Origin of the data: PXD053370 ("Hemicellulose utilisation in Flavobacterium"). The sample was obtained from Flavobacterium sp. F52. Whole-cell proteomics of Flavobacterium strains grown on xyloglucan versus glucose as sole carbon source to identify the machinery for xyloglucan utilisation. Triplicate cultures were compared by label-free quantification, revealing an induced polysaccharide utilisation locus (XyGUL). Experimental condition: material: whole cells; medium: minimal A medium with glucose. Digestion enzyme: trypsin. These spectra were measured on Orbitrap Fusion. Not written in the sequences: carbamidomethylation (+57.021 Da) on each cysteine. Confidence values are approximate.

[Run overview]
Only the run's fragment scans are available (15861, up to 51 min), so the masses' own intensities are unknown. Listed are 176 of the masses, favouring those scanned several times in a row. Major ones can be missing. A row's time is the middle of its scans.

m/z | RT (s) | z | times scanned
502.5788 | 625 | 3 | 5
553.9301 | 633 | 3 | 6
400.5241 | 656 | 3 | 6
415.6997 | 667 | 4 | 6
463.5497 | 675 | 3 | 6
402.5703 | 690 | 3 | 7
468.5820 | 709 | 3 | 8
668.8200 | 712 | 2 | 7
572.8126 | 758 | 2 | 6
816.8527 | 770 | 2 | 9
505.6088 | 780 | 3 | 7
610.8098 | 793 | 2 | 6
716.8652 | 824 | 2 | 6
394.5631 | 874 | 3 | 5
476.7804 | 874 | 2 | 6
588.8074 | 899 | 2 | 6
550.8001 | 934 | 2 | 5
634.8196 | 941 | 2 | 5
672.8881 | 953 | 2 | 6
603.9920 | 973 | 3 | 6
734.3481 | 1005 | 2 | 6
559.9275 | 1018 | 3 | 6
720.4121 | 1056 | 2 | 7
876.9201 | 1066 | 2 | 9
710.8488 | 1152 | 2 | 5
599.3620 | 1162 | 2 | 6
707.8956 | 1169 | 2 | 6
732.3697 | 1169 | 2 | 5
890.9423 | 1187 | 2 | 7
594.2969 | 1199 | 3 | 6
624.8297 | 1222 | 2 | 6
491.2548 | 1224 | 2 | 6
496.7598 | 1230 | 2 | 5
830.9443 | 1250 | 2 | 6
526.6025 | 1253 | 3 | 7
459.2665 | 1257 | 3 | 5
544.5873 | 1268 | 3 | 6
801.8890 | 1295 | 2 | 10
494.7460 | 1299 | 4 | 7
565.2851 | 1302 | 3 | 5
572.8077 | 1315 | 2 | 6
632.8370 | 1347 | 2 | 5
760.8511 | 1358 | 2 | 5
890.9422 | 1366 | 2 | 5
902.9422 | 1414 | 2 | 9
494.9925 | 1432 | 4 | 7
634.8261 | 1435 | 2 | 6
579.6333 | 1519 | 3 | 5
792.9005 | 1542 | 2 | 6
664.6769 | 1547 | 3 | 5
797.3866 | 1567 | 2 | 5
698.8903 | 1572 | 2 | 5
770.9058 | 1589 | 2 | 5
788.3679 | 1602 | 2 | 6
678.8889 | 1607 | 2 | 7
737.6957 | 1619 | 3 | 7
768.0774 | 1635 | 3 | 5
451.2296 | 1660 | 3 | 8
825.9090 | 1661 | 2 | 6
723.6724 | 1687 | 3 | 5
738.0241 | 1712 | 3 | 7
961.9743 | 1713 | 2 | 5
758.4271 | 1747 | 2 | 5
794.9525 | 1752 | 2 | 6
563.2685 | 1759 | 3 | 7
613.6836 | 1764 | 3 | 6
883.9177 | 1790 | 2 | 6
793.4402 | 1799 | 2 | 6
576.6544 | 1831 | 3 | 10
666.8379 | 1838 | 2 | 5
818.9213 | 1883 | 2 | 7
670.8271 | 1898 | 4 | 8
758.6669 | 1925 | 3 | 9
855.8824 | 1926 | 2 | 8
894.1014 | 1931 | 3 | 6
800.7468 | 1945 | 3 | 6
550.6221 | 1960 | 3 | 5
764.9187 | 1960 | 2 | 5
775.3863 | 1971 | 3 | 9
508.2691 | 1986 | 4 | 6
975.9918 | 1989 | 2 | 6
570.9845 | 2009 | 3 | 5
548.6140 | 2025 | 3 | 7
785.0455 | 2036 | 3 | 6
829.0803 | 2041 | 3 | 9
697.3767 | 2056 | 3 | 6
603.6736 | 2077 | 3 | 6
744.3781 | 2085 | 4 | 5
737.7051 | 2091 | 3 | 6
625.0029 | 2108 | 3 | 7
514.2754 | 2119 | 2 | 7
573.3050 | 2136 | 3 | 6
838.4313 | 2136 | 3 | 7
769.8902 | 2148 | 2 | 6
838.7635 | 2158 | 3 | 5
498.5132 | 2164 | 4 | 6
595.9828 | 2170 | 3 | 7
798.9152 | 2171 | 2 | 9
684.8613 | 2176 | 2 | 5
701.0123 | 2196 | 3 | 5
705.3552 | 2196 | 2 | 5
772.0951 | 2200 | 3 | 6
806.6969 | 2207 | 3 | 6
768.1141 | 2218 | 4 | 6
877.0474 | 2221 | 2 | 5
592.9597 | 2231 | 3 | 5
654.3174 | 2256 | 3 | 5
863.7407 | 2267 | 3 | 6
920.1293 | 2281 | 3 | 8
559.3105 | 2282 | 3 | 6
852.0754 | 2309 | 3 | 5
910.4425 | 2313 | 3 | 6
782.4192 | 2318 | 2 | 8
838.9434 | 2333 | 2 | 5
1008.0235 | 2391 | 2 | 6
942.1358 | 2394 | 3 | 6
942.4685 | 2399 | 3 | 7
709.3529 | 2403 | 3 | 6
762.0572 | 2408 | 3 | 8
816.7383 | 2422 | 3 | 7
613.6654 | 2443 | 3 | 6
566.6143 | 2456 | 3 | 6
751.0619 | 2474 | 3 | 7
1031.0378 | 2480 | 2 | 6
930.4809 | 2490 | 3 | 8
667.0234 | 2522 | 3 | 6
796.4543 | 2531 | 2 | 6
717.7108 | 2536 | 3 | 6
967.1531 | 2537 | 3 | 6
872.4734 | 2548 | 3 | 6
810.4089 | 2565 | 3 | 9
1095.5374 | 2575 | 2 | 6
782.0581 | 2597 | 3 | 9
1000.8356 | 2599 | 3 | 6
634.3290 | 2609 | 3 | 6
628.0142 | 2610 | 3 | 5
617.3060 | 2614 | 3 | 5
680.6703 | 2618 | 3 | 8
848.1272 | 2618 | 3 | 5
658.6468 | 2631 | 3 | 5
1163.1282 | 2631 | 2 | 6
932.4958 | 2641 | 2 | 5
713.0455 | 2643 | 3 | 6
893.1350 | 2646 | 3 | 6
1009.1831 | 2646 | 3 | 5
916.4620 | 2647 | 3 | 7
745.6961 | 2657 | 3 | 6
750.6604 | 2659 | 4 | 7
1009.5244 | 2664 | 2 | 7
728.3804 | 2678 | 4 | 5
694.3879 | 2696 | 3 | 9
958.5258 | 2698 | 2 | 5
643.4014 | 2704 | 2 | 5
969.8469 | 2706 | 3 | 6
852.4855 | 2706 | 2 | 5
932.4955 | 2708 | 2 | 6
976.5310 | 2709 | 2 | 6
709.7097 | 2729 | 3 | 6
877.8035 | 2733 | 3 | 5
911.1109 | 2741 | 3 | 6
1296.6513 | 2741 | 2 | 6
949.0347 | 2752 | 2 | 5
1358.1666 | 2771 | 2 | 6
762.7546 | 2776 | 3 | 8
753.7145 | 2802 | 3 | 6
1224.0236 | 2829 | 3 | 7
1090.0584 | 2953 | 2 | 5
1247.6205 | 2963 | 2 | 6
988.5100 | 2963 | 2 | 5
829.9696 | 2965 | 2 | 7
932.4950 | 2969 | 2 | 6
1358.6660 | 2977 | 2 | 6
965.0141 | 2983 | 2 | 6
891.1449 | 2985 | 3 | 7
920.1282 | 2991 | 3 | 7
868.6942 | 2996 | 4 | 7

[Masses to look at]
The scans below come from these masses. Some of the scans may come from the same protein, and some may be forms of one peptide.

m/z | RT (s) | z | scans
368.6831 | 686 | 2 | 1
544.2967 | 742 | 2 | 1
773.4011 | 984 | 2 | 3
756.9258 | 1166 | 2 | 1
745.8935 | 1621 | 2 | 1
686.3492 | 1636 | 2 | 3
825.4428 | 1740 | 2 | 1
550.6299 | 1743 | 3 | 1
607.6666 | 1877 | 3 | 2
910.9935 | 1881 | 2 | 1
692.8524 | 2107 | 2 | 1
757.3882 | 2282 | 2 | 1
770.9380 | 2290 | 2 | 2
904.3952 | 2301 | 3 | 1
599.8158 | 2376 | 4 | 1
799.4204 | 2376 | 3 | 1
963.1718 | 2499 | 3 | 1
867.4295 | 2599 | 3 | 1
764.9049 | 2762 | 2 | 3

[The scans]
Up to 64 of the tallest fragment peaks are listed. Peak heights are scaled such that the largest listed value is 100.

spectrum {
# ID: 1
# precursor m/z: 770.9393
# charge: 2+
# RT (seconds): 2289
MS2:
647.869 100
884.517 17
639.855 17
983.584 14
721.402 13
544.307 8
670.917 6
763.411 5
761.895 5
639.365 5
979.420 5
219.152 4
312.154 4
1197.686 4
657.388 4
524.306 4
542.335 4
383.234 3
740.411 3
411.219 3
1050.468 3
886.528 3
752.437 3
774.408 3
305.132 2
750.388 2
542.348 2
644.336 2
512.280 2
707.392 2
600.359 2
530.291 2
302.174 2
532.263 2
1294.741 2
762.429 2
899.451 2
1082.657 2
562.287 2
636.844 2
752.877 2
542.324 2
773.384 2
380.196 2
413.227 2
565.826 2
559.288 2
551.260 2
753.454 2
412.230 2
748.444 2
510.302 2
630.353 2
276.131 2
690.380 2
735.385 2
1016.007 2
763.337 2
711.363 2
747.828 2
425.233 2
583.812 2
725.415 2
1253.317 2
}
Candidate peptides: {"VFPDVVINLPDGKK": 0.99}
From: DNA recombination protein RmuC (rmuC, A0AAC9D2Z8, Flavobacterium anhuiense)
Fragment annotation: 219.15 = a2; 312.15 = int(PDV); 411.22 = int(PDVV); 524.31 = int(PDVVI); 544.31 = y5; 639.37 = y12-NH3++; 647.87 = y12++; 657.39 = y6; 721.40 = y13++; 752.44 = b7-H2O; 762.43 = prec-NH3++; 884.52 = y8; 983.58 = y9; 1082.66 = y10; 1197.69 = y11; 1294.74 = y12

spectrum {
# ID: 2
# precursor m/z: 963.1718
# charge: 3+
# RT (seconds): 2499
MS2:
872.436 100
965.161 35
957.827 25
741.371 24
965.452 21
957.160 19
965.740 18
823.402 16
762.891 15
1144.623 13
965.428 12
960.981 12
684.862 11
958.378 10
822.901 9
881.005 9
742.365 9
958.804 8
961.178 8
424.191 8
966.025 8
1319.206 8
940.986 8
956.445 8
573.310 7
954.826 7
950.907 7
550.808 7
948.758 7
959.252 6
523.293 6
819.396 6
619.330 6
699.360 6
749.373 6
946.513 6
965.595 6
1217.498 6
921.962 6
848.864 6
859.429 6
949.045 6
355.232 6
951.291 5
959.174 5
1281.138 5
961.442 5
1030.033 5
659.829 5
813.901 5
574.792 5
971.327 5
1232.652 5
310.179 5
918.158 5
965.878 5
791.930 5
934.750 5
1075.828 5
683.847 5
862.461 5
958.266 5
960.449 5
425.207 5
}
Candidate peptides: {"HNTAPFSQIKIEDYVPAFQEGIALAK": 0.90}
From: Peptidyl-dipeptidase Dcp (SAMN02927916_3538, A0ABY0LZG6, Flavobacterium anhuiense)
Fragment annotation: 355.23 = int(GIAL); 424.19 = b4; 619.33 = b11++; 683.85 = b12++; 741.37 = b13++; 813.90 = b14-H2O++; 822.90 = b14++; 823.40 = b14++ isotope; 872.44 = b15++; 946.51 = y17++; 957.16 = prec-H2O+++; 1030.03 = b18++; 1144.62 = y11; 1232.65 = y22++

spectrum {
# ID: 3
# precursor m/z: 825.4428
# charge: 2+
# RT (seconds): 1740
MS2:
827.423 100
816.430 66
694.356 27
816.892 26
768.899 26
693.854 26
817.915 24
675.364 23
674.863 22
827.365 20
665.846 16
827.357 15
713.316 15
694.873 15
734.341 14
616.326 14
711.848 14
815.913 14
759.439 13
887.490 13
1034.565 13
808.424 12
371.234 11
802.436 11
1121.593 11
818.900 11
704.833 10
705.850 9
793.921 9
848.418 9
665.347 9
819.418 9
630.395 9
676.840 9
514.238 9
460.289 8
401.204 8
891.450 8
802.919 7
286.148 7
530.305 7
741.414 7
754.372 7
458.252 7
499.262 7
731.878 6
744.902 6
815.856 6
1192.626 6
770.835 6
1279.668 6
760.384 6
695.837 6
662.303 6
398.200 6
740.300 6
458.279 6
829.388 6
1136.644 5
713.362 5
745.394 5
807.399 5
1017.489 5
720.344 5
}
Candidate peptides: {"IKESASFQEGLATLR": 0.99}
From: Peptidyl-dipeptidase Dcp (SAMN02927916_3538, A0ABY0LZG6, Flavobacterium anhuiense)
Fragment annotation: 371.23 = b3; 458.25 = b4; 460.29 = y4; 616.33 = b6; 630.40 = y6; 741.41 = y7-H2O; 745.39 = b7-H2O; 759.44 = y7; 760.38 = y14-NH3++; 768.90 = y14++; 816.43 = prec-H2O++; 887.49 = y8; 891.45 = b8; 1034.57 = y9; 1121.59 = y10; 1192.63 = y11; 1279.67 = y12

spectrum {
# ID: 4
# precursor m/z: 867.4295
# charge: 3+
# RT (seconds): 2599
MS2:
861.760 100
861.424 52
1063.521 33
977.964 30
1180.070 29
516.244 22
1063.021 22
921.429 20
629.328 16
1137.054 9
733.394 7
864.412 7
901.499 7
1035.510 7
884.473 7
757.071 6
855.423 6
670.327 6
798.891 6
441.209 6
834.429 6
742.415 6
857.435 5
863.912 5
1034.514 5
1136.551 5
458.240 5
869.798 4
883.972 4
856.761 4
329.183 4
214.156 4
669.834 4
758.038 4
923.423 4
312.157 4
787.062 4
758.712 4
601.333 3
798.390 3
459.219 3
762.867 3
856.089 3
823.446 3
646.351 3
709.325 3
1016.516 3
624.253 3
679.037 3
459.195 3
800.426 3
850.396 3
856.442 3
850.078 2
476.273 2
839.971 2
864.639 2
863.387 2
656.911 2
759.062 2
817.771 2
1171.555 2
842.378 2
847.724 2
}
Candidate peptides: {"QLSFGLLDMAWHGQDPTNITDLK": 0.99}
From: Peptidyl-dipeptidase Dcp (SAMN02927916_3538, A0ABY0LZG6, Flavobacterium anhuiense)
Fragment annotation: 214.16 = a2; 312.16 = b3-NH3; 329.18 = b3; 458.24 = b4-H2O; 459.22 = b4-NH3; 476.27 = y4; 516.24 = b5-NH3; 629.33 = b6-NH3; 646.35 = b6; 669.83 = y12++; 742.42 = b7-NH3; 758.04 = y20+++; 762.87 = y13++; 798.39 = y14++; 798.89 = y14++ isotope; 850.40 = b15++; 856.44 = b8-H2O; 857.44 = b8-NH3; 861.42 = prec-H2O+++; 861.76 = prec-NH3+++; 863.91 = y15++; 864.41 = y15++ isotope; 884.47 = y8-NH3; 901.50 = y8; 921.43 = y16++; 977.96 = y17++; 1016.52 = y9; 1034.51 = y18++; 1063.02 = b19++; 1063.52 = b19++ isotope; 1136.55 = y20++; 1137.05 = y20++ isotope; 1171.56 = y21-NH3++; 1180.07 = y21++

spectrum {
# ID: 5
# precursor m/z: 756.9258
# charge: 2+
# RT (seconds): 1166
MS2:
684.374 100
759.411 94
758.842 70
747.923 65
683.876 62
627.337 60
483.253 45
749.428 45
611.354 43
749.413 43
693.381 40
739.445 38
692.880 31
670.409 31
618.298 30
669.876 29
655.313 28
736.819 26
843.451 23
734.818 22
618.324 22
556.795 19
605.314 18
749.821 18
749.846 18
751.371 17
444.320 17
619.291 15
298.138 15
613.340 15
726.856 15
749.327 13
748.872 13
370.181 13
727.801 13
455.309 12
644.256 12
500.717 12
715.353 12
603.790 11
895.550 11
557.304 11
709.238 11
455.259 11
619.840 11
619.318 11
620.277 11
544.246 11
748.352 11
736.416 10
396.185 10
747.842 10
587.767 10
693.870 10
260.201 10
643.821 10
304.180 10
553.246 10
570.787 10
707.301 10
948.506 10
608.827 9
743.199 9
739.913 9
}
Candidate peptides: {"FRGQEPKPEALLK": 0.99}
From: Peptidyl-dipeptidase Dcp (SAMN02927916_3538, A0ABY0LZG6, Flavobacterium anhuiense)
Fragment annotation: 260.20 = y2; 298.14 = int(PEA); 304.18 = b2; 444.32 = y4; 570.79 = b10++; 618.30 = b5; 618.32 = b11-H2O++; 627.34 = b11++; 670.41 = y6; 683.88 = b12++; 684.37 = b12++ isotope; 715.35 = b6; 747.92 = prec-H2O++; 843.45 = b7; 895.55 = y8

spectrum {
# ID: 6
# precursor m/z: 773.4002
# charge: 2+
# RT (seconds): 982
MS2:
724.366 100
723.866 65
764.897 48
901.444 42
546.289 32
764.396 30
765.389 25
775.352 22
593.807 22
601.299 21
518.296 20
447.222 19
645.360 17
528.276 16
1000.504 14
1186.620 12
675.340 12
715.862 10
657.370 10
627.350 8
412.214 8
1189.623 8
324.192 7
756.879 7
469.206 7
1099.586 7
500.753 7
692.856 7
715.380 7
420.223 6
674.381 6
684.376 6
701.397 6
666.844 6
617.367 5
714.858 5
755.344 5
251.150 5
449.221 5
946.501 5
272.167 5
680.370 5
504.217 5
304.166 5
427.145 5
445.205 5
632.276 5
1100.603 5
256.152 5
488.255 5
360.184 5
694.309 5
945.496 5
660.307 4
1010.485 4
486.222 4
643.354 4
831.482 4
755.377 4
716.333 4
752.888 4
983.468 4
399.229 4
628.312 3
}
Candidate peptides: {"VPYSVVKGDNNTPR": 0.99}
Fragment annotation: 272.17 = y2; 360.18 = b3; 447.22 = b4; 500.75 = y9++; 518.30 = a5; 528.28 = b5-H2O; 546.29 = b5; 593.81 = y11++; 601.30 = y5; 627.35 = b6-H2O; 645.36 = b6; 674.38 = int(PYSVVK); 675.34 = y12++; 714.86 = y13-H2O++; 716.33 = y6; 723.87 = y13++; 724.37 = y13++ isotope; 755.34 = y7-H2O; 764.40 = prec-H2O++; 764.90 = prec-NH3++; 901.44 = y8; 945.50 = b9; 946.50 = b9 isotope; 983.47 = y9-NH3; 1000.50 = y9; 1099.59 = y10; 1186.62 = y11

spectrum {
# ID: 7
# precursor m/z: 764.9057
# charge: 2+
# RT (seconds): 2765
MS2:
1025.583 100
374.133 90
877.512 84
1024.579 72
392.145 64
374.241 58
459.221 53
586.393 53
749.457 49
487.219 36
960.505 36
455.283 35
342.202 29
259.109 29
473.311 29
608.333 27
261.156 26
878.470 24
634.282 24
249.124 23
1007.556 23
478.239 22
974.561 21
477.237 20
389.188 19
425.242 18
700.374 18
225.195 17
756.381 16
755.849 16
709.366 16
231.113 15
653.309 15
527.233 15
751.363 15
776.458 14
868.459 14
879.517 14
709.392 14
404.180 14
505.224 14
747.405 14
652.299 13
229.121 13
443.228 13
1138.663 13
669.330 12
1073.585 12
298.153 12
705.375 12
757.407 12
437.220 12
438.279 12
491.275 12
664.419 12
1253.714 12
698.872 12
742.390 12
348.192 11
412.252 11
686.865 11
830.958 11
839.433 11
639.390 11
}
Candidate peptides: {"EFDIFQYLVLNK": 0.99}
From: DNA-binding response regulator, OmpR family, contains REC and winged-helix (WHTH) domain (yedW, A0AAC9GIF8, Flavobacterium anhuiense)
Fragment annotation: 249.12 = a2; 259.11 = b2-H2O; 261.16 = y2; 374.13 = b3-H2O; 374.24 = y3; 392.15 = b3; 473.31 = y4; 477.24 = a4; 487.22 = b4-H2O; 505.22 = b4; 586.39 = y5; 634.28 = b5-H2O; 652.30 = b5; 700.37 = y11++; 749.46 = y6; 756.38 = prec-NH3++; 877.51 = y7; 1007.56 = y8-NH3; 1024.58 = y8

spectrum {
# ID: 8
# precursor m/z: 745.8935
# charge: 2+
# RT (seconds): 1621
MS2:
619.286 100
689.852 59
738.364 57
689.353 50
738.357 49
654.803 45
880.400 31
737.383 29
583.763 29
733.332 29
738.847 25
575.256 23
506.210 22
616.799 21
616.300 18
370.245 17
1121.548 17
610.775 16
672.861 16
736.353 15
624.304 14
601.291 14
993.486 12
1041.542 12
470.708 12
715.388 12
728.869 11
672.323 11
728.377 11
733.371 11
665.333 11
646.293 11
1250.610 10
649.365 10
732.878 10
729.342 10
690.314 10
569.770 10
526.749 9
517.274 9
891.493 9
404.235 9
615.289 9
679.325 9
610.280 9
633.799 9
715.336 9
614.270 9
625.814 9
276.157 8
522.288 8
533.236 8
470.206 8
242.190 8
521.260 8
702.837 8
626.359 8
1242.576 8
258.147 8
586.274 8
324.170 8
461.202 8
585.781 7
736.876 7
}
Candidate peptides: {"LKQQLFNLDDEK": 0.99}
From: Peptidyl-dipeptidase Dcp (SAMN02927916_3538, A0ABY0LZG6, Flavobacterium anhuiense)
Fragment annotation: 242.19 = b2; 258.15 = y2-H2O; 276.16 = y2; 370.25 = b3; 506.21 = y4; 517.27 = int(QQLF); 601.29 = y5-H2O; 616.30 = y10-H2O++; 616.80 = y10-NH3++; 619.29 = y5; 689.35 = y11++; 689.85 = y11++ isotope; 715.34 = y6-H2O; 733.33 = y6; 736.88 = prec-H2O++; 737.38 = prec-NH3++; 880.40 = y7; 993.49 = y8; 1121.55 = y9

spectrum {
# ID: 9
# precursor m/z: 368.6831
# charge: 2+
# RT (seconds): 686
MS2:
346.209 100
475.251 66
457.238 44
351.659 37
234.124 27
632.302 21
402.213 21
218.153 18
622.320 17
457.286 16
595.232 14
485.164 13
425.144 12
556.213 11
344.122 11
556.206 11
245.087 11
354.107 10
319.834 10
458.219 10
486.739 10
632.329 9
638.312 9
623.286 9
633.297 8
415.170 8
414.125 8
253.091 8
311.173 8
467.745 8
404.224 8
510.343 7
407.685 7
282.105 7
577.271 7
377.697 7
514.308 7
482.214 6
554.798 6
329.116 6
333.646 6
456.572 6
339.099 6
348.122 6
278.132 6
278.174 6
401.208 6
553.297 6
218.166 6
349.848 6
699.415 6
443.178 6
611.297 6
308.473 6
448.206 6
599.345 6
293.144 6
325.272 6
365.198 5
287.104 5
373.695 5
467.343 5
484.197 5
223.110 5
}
Candidate peptides: {"NFEGAAK": 0.95}
From: Gliding motility protein GldL (gldL, A0AA94F082, Flavobacterium columnare)
Fragment annotation: 218.15 = y2; 234.12 = a2; 346.21 = y4; 457.24 = y5-H2O; 458.22 = y5-NH3; 475.25 = y5; 622.32 = y6

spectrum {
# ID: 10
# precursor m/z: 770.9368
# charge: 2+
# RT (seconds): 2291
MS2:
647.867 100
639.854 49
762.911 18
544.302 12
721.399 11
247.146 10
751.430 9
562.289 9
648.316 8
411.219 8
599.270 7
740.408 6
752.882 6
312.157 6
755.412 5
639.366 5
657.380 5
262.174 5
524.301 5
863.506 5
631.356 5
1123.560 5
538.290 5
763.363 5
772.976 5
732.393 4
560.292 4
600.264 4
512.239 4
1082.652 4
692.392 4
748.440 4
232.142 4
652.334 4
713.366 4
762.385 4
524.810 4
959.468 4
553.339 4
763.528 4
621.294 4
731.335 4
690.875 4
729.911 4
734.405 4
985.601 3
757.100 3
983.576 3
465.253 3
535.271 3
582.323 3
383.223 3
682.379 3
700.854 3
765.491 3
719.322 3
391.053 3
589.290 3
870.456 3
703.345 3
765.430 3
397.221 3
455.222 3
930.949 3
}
The same precursor as scan 1 and at about the same time. Shared peaks include that scan's y5, y6, y9, y10, y12++ and y13++.
Candidate peptides: {"VFPDVVINLPDGKK": 0.90}
From: DNA recombination protein RmuC (rmuC, A0AAC9D2Z8, Flavobacterium anhuiense)
Fragment annotation: 247.15 = b2; 411.22 = int(PDVV); 524.30 = int(PDVVI); 544.30 = y5; 639.37 = y12-NH3++; 647.87 = y12++; 657.38 = y6; 721.40 = y13++; 983.58 = y9; 1082.65 = y10

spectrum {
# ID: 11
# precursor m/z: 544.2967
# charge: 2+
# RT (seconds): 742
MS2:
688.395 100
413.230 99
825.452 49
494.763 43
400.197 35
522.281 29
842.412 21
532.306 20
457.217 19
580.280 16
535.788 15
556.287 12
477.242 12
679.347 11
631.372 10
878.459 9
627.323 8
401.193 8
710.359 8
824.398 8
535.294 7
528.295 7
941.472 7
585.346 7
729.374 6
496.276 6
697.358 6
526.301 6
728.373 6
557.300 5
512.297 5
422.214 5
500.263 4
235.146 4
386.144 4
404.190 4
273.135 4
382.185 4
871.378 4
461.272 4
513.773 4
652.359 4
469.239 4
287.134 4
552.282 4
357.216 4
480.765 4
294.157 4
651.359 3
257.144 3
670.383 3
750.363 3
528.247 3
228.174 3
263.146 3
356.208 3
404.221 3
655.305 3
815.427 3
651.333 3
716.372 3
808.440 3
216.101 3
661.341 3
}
Candidate peptides: {"VYHGVATNVK": 0.99}
From: Aminodeoxychorismate/anthranilate synthase component 2 (pabA, A0AAC9GIQ9, Flavobacterium anhuiense)
Fragment annotation: 235.15 = a2; 287.13 = int(ATN); 294.16 = int(HGV); 382.19 = b3-H2O; 400.20 = b3; 404.22 = y8-H2O++; 413.23 = y8++; 457.22 = b4; 461.27 = y4; 494.76 = y9++; 532.31 = y5; 535.29 = prec-H2O++; 535.79 = prec-NH3++; 556.29 = b5; 627.32 = b6; 631.37 = y6; 670.38 = y7-H2O; 688.40 = y7; 710.36 = b7-H2O; 728.37 = b7; 824.40 = b8-H2O; 825.45 = y8; 842.41 = b8; 941.47 = b9

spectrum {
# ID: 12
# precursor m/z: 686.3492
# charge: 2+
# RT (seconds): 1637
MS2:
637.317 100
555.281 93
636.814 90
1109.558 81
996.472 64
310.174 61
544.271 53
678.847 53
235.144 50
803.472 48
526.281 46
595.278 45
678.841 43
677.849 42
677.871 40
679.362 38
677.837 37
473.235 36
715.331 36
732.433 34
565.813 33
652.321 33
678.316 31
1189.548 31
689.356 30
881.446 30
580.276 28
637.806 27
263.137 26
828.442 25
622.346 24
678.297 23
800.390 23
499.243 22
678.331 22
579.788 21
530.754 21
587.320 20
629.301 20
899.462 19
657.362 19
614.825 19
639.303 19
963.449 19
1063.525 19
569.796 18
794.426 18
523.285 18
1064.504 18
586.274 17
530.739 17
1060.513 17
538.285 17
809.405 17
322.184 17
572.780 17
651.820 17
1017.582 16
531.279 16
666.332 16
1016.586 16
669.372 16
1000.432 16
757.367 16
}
Candidate peptides: {"VYIDSHLAYYK": 0.99}
Fragment annotation: 235.14 = a2; 263.14 = b2; 310.17 = y2; 322.18 = int(HLA); 473.24 = y3; 544.27 = y4; 555.28 = y9++; 636.81 = y10++; 637.32 = y10++ isotope; 657.36 = y5; 677.84 = prec-NH3++; 715.33 = b6; 794.43 = y6; 881.45 = y7; 899.46 = b8; 996.47 = y8; 1109.56 = y9

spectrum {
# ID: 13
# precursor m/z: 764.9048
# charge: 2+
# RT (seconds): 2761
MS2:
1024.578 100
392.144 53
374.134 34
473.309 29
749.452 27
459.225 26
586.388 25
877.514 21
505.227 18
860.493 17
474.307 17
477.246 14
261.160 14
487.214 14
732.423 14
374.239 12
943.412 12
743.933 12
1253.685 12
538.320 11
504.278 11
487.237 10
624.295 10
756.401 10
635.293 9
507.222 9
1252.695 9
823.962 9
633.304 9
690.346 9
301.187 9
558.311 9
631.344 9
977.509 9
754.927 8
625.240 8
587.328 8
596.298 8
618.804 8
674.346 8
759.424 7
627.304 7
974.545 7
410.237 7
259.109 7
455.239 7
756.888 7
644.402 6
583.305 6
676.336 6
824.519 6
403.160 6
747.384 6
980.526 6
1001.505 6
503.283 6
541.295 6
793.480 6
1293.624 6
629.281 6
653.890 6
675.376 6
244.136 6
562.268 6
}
Same precursor as scan 7 and at about the same time. Recurring here: scan 7's b4, y2, y3, y4, y5, y6, y7 and y8.
Candidate peptides: {"EFDIFQYLVLNK": 0.99}
From: DNA-binding response regulator, OmpR family, contains REC and winged-helix (WHTH) domain (yedW, A0AAC9GIF8, Flavobacterium anhuiense)
Fragment annotation: 259.11 = b2-H2O; 261.16 = y2; 374.13 = b3-H2O; 374.24 = y3; 392.14 = b3; 473.31 = y4; 487.21 = b4-H2O; 504.28 = y8-NH3++; 505.23 = b4; 586.39 = y5; 732.42 = y6-NH3; 749.45 = y6; 756.40 = prec-NH3++; 860.49 = y7-NH3; 877.51 = y7; 943.41 = b7; 1024.58 = y8; 1252.70 = y10

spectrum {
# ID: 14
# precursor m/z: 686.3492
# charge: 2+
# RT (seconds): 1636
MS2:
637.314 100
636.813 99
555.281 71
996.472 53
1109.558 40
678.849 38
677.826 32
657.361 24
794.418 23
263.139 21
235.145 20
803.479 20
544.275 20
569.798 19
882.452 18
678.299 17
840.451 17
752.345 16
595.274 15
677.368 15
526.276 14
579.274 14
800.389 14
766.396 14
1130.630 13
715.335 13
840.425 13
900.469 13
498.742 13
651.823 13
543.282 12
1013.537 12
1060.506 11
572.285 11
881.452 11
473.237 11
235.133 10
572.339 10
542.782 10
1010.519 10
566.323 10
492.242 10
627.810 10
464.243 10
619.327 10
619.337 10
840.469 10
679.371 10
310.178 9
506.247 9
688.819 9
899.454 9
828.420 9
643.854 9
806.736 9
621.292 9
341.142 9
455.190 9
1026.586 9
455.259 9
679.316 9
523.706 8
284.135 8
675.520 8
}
Same precursor as scan 12 and at about the same time. The peaks in common include scan 12's y4, y5, y6, y7, y8, y9, y9++ and y10++.
Candidate peptides: {"VYIDSHLAYYK": 0.99}
Fragment annotation: 235.15 = a2; 263.14 = b2; 310.18 = y2; 473.24 = y3; 498.74 = y8++; 544.28 = y4; 555.28 = y9++; 627.81 = y10-H2O++; 636.81 = y10++; 637.31 = y10++ isotope; 657.36 = y5; 677.83 = prec-NH3++; 715.34 = b6; 794.42 = y6; 828.42 = b7; 881.45 = y7; 899.45 = b8; 996.47 = y8; 1109.56 = y9

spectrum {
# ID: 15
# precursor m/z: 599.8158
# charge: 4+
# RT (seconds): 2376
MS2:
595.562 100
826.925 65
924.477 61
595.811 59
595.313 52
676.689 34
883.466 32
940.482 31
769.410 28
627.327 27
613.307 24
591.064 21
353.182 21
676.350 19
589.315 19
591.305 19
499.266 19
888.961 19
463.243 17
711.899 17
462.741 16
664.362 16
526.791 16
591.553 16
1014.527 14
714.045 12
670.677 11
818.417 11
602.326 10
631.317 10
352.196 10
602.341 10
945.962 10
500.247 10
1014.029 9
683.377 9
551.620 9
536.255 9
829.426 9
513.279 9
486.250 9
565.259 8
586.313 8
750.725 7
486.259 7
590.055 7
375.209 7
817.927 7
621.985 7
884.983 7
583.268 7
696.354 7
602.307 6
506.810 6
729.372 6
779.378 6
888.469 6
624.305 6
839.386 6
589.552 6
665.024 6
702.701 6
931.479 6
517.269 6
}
Candidate peptides: {"QQLFNLDDEKLKPYFQLEK": 0.99}
From: Peptidyl-dipeptidase Dcp (SAMN02927916_3538, A0ABY0LZG6, Flavobacterium anhuiense)
Fragment annotation: 352.20 = b3-H2O; 353.18 = b3-NH3; 462.74 = y7++; 463.24 = y7++ isotope; 486.25 = int(DEKL); 499.27 = b4-H2O; 500.25 = b4-NH3; 513.28 = y12+++; 517.27 = b4; 526.79 = y8++; 551.62 = y13+++; 589.32 = y14+++; 595.31 = prec-H2O++++; 595.56 = prec-NH3++++; 595.81 = prec-NH3++++ isotope; 613.31 = b5-H2O; 627.33 = b15+++; 631.32 = b5; 664.36 = y5; 676.35 = y16+++; 676.69 = y16+++ isotope; 711.90 = y11++; 714.05 = y17+++; 750.73 = b18+++; 769.41 = y12++; 817.93 = y13-H2O++; 818.42 = y13-NH3++; 826.93 = y13++; 883.47 = y14++; 924.48 = y7; 931.48 = b15-H2O++; 940.48 = b15++; 1014.03 = y16++; 1014.53 = y16++ isotope

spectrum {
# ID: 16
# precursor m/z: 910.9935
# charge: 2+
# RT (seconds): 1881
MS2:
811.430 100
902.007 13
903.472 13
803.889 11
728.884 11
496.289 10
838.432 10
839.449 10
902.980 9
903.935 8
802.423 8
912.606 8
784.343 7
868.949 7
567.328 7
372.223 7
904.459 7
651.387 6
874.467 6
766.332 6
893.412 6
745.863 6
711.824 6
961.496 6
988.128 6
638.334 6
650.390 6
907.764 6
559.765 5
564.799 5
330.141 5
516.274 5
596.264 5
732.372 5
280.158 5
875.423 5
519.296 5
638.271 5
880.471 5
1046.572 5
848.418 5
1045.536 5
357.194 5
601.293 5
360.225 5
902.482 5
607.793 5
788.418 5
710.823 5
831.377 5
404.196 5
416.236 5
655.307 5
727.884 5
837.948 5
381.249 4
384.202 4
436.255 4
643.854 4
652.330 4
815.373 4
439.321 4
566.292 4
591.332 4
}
Candidate peptides: {"AKPAAQKEFAELTAFAK": 0.90}
From: Peptidyl-dipeptidase Dcp (SAMN02927916_3538, A0ABY0LZG6, Flavobacterium anhuiense)
Fragment annotation: 436.26 = y4; 496.29 = int(PAAQK); 519.30 = y5-H2O; 567.33 = b6; 650.39 = y6; 728.88 = b14++; 802.42 = b15++; 811.43 = y15++; 837.95 = b16++; 902.01 = prec-H2O++; 902.48 = prec-NH3++; 902.98 = prec-NH3++ isotope

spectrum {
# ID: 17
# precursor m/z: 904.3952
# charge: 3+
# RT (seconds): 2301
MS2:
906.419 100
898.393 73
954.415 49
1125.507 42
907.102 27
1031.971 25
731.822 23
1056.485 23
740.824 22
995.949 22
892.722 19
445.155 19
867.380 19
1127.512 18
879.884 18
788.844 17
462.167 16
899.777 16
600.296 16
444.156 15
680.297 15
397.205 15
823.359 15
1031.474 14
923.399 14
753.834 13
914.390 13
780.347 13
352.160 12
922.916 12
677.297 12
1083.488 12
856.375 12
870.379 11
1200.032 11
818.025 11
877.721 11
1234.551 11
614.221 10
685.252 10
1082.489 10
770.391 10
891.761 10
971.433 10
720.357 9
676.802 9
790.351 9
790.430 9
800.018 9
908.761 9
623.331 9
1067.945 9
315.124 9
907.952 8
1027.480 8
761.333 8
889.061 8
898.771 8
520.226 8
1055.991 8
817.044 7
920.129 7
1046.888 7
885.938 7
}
Candidate peptides: {"ENAM[+15.9949]STAFSHIFQGGYSSGYYSYK": 0.99}
From: Peptidyl-dipeptidase Dcp (SAMN02927916_3538, A0ABY0LZG6, Flavobacterium anhuiense)
Fragment annotation: 315.12 = b3; 397.21 = y3; 444.16 = b4-H2O; 462.17 = b4; 676.80 = b12++; 680.30 = y12++; 731.82 = b13-H2O++; 740.82 = b13++; 753.83 = y13++; 780.35 = y6; 788.84 = b15-H2O++; 823.36 = y22+++; 867.38 = y7; 870.38 = b16-H2O++; 898.39 = prec-H2O+++; 914.39 = b17-NH3++; 922.92 = b17++; 954.42 = y8; 995.95 = y17++; 1031.47 = y18++; 1031.97 = y18++ isotope; 1067.95 = b20-NH3++; 1125.51 = y20++; 1234.55 = y22++

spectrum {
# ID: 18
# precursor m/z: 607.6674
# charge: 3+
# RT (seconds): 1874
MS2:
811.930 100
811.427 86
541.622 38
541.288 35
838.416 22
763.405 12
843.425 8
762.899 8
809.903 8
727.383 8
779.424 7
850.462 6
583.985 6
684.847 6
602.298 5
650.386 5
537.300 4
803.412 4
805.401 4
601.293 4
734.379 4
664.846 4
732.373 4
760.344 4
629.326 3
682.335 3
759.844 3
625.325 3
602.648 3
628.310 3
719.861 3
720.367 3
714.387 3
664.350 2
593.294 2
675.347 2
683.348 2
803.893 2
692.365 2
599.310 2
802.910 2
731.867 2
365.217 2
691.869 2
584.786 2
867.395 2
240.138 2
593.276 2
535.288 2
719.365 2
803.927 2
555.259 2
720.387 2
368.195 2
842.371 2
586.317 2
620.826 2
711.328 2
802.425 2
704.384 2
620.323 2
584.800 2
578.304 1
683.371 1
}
The same neutral mass as scan 16, in a different charge state and at about the same time. Recurring here: that scan's b15++, y6 and y15++.
Candidate peptides: {"AKPAAQKEFAELTAFAK": 0.99}
From: Peptidyl-dipeptidase Dcp (SAMN02927916_3538, A0ABY0LZG6, Flavobacterium anhuiense)
Fragment annotation: 365.22 = y3; 537.30 = y5; 541.29 = y15+++; 541.62 = y15+++ isotope; 583.99 = y16+++; 625.33 = int(PAAQKE); 650.39 = y6; 683.35 = y12-NH3++; 691.87 = y12++; 692.37 = y12++ isotope; 720.39 = b14-NH3++; 727.38 = y13++; 762.90 = y14++; 763.41 = y14++ isotope; 779.42 = y7; 802.43 = b15++; 802.91 = y15-NH3++; 803.41 = y15-NH3++ isotope; 811.43 = y15++; 811.93 = y15++ isotope; 850.46 = y8

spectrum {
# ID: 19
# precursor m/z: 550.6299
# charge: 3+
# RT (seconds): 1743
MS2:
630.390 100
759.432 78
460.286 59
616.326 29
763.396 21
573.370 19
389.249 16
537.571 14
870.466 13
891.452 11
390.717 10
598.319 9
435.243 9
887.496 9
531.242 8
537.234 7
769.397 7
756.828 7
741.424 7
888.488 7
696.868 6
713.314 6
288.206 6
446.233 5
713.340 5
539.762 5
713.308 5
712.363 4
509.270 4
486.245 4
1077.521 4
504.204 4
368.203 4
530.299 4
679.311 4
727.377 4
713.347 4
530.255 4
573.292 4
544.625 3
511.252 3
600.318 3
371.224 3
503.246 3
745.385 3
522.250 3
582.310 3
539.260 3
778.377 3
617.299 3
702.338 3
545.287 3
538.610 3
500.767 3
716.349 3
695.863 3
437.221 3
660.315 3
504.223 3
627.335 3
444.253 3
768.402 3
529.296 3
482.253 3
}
Same neutral mass as scan 3, at another charge and at about the same time. Shared peaks include scan 3's b3, b6, b8, y4, y6, y7 and y8.
Candidate peptides: {"IKESASFQEGLATLR": 0.99}
From: Peptidyl-dipeptidase Dcp (SAMN02927916_3538, A0ABY0LZG6, Flavobacterium anhuiense)
Fragment annotation: 288.21 = y2; 371.22 = b3; 389.25 = y3; 435.24 = y8-H2O++; 437.22 = b8-H2O++; 444.25 = y8++; 446.23 = b8++; 460.29 = y4; 509.27 = y9-NH3++; 529.30 = b5; 530.26 = b10-H2O++; 539.26 = b10++; 544.63 = prec-H2O+++; 573.37 = y5; 598.32 = b6-H2O; 616.33 = b6; 630.39 = y6; 741.42 = y7-H2O; 745.39 = b7-H2O; 759.43 = y7; 763.40 = b7; 870.47 = y8-NH3; 887.50 = y8; 891.45 = b8; 1077.52 = b10

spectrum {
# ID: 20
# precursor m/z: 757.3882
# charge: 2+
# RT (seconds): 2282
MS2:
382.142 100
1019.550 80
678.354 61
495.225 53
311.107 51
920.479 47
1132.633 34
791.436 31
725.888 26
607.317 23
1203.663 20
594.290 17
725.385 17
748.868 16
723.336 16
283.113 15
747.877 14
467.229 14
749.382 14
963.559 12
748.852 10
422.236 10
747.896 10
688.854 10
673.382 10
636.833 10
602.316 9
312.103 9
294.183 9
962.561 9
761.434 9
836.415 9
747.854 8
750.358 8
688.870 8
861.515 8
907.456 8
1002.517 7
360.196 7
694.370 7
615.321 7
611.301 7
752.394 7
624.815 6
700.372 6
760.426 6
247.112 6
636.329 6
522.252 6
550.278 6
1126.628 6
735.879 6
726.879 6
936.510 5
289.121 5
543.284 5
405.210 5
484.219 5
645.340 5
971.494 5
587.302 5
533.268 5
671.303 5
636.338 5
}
Candidate peptides: {"M[+15.9949]YAIVEIAGQQFK": 0.99}
From: Large ribosomal subunit protein bL21 (rplU, A0A1G5ART7, Flavobacterium anhuiense)
Fragment annotation: 283.11 = a2; 294.18 = y2; 311.11 = b2; 382.14 = b3; 405.21 = y3-NH3; 422.24 = y3; 467.23 = a4; 495.23 = b4; 533.27 = y4-NH3; 594.29 = b5; 607.32 = y5; 678.35 = y6; 723.34 = b6; 725.39 = prec-CH4SO++; 725.89 = prec-CH4SO++ isotope; 748.87 = prec-NH3++; 791.44 = y7; 836.42 = b7; 907.46 = b8; 920.48 = y8; 1002.52 = y9-NH3; 1019.55 = y9; 1132.63 = y10; 1203.66 = y11

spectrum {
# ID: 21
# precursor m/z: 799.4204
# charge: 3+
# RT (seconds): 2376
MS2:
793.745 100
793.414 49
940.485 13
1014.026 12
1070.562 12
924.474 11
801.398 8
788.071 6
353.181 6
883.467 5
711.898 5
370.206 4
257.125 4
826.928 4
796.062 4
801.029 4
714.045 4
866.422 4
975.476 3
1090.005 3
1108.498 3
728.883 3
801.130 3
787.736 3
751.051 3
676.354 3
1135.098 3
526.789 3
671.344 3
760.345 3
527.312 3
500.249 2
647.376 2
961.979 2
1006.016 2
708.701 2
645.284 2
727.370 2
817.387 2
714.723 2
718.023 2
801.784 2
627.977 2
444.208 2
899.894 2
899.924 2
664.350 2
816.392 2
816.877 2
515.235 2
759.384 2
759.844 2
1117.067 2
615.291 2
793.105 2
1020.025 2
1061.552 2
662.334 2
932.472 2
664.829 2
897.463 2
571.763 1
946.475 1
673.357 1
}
The same neutral mass as scan 15, at another charge and at about the same time. Recurring here: scan 15's y7, y8++, y11++, y13++, y14++, y16++, y16+++ and y17+++.
Candidate peptides: {"QQLFNLDDEKLKPYFQLEK": 0.99}
From: Peptidyl-dipeptidase Dcp (SAMN02927916_3538, A0ABY0LZG6, Flavobacterium anhuiense)
Fragment annotation: 257.13 = b2; 353.18 = b3-NH3; 370.21 = b3; 500.25 = b4-NH3; 526.79 = y8++; 647.38 = y10++; 676.35 = y16+++; 711.90 = y11++; 714.05 = y17+++; 727.37 = b6-NH3; 793.41 = prec-H2O+++; 793.75 = prec-NH3+++; 826.93 = y13++; 883.47 = y14++; 924.47 = y7; 940.49 = b15++; 1014.03 = y16++; 1061.55 = y17-H2O++; 1070.56 = y17++; 1117.07 = b18-NH3++

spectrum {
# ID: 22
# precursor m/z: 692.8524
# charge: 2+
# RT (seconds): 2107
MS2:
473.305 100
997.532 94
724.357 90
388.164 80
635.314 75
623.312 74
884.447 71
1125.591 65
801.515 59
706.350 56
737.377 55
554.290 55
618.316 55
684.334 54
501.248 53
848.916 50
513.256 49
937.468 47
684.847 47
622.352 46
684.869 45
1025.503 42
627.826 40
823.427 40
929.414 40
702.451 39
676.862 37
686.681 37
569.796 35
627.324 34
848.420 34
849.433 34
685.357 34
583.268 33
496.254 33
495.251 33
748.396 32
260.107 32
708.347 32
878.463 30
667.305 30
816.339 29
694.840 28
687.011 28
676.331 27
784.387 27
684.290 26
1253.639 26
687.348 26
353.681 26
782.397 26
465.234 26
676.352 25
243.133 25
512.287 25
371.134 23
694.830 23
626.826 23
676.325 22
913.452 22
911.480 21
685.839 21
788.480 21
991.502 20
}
Candidate peptides: {"MQQLFDYQIAK": 0.90}
Fragment annotation: 260.11 = b2; 371.13 = b3-NH3; 388.16 = b3; 501.25 = b4; 554.29 = y9-H2O++; 618.32 = y10-H2O++; 622.35 = y5; 627.32 = y10++; 627.83 = y10++ isotope; 684.33 = prec-NH3++; 737.38 = y6; 884.45 = y7; 997.53 = y8; 1125.59 = y9; 1253.64 = y10

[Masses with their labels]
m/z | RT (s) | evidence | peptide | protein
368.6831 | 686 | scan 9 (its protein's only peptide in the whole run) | NFEGAAK | gldL (rests on one peptide)
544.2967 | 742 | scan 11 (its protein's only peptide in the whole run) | VYHGVATNVK | pabA (rests on one peptide)
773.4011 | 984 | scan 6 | VPYSVVKGDNNTPR | -
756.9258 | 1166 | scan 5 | FRGQEPKPEALLK | Peptidyl-dipeptidase Dcp (A0ABY0LZG6)
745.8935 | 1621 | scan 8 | LKQQLFNLDDEK | Peptidyl-dipeptidase Dcp (A0ABY0LZG6)
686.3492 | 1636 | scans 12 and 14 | VYIDSHLAYYK | -
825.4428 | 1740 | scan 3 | IKESASFQEGLATLR | Peptidyl-dipeptidase Dcp (A0ABY0LZG6)
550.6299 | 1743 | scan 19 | IKESASFQEGLATLR | Peptidyl-dipeptidase Dcp (A0ABY0LZG6)
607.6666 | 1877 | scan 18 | AKPAAQKEFAELTAFAK | Peptidyl-dipeptidase Dcp (A0ABY0LZG6)
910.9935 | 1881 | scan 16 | AKPAAQKEFAELTAFAK | Peptidyl-dipeptidase Dcp (A0ABY0LZG6)
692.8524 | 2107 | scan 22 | MQQLFDYQIAK | -
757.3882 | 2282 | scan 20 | M[+15.9949]YAIVEIAGQQFK | rplU
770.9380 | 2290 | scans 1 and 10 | VFPDVVINLPDGKK | rmuC
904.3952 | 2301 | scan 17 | ENAM[+15.9949]STAFSHIFQGGYSSGYYSYK | Peptidyl-dipeptidase Dcp (A0ABY0LZG6)
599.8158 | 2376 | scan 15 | QQLFNLDDEKLKPYFQLEK | Peptidyl-dipeptidase Dcp (A0ABY0LZG6)
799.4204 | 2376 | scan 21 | QQLFNLDDEKLKPYFQLEK | Peptidyl-dipeptidase Dcp (A0ABY0LZG6)
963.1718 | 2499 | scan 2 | HNTAPFSQIKIEDYVPAFQEGIALAK | Peptidyl-dipeptidase Dcp (A0ABY0LZG6)
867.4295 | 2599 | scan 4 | QLSFGLLDMAWHGQDPTNITDLK | Peptidyl-dipeptidase Dcp (A0ABY0LZG6)
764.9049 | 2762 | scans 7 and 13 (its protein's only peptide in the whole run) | EFDIFQYLVLNK | yedW (rests on one peptide)

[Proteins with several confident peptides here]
- Scans 2, 3, 4, 5, 8, 15, 16, 17, 18, 19 and 21: 8 peptides of Peptidyl-dipeptidase Dcp (SAMN02927916_3538, A0ABY0LZG6, Flavobacterium anhuiense). These scans cover residues 12-37, 304-320, 340-360, 533-570, 588-611 and 658-670 of its 675 residues.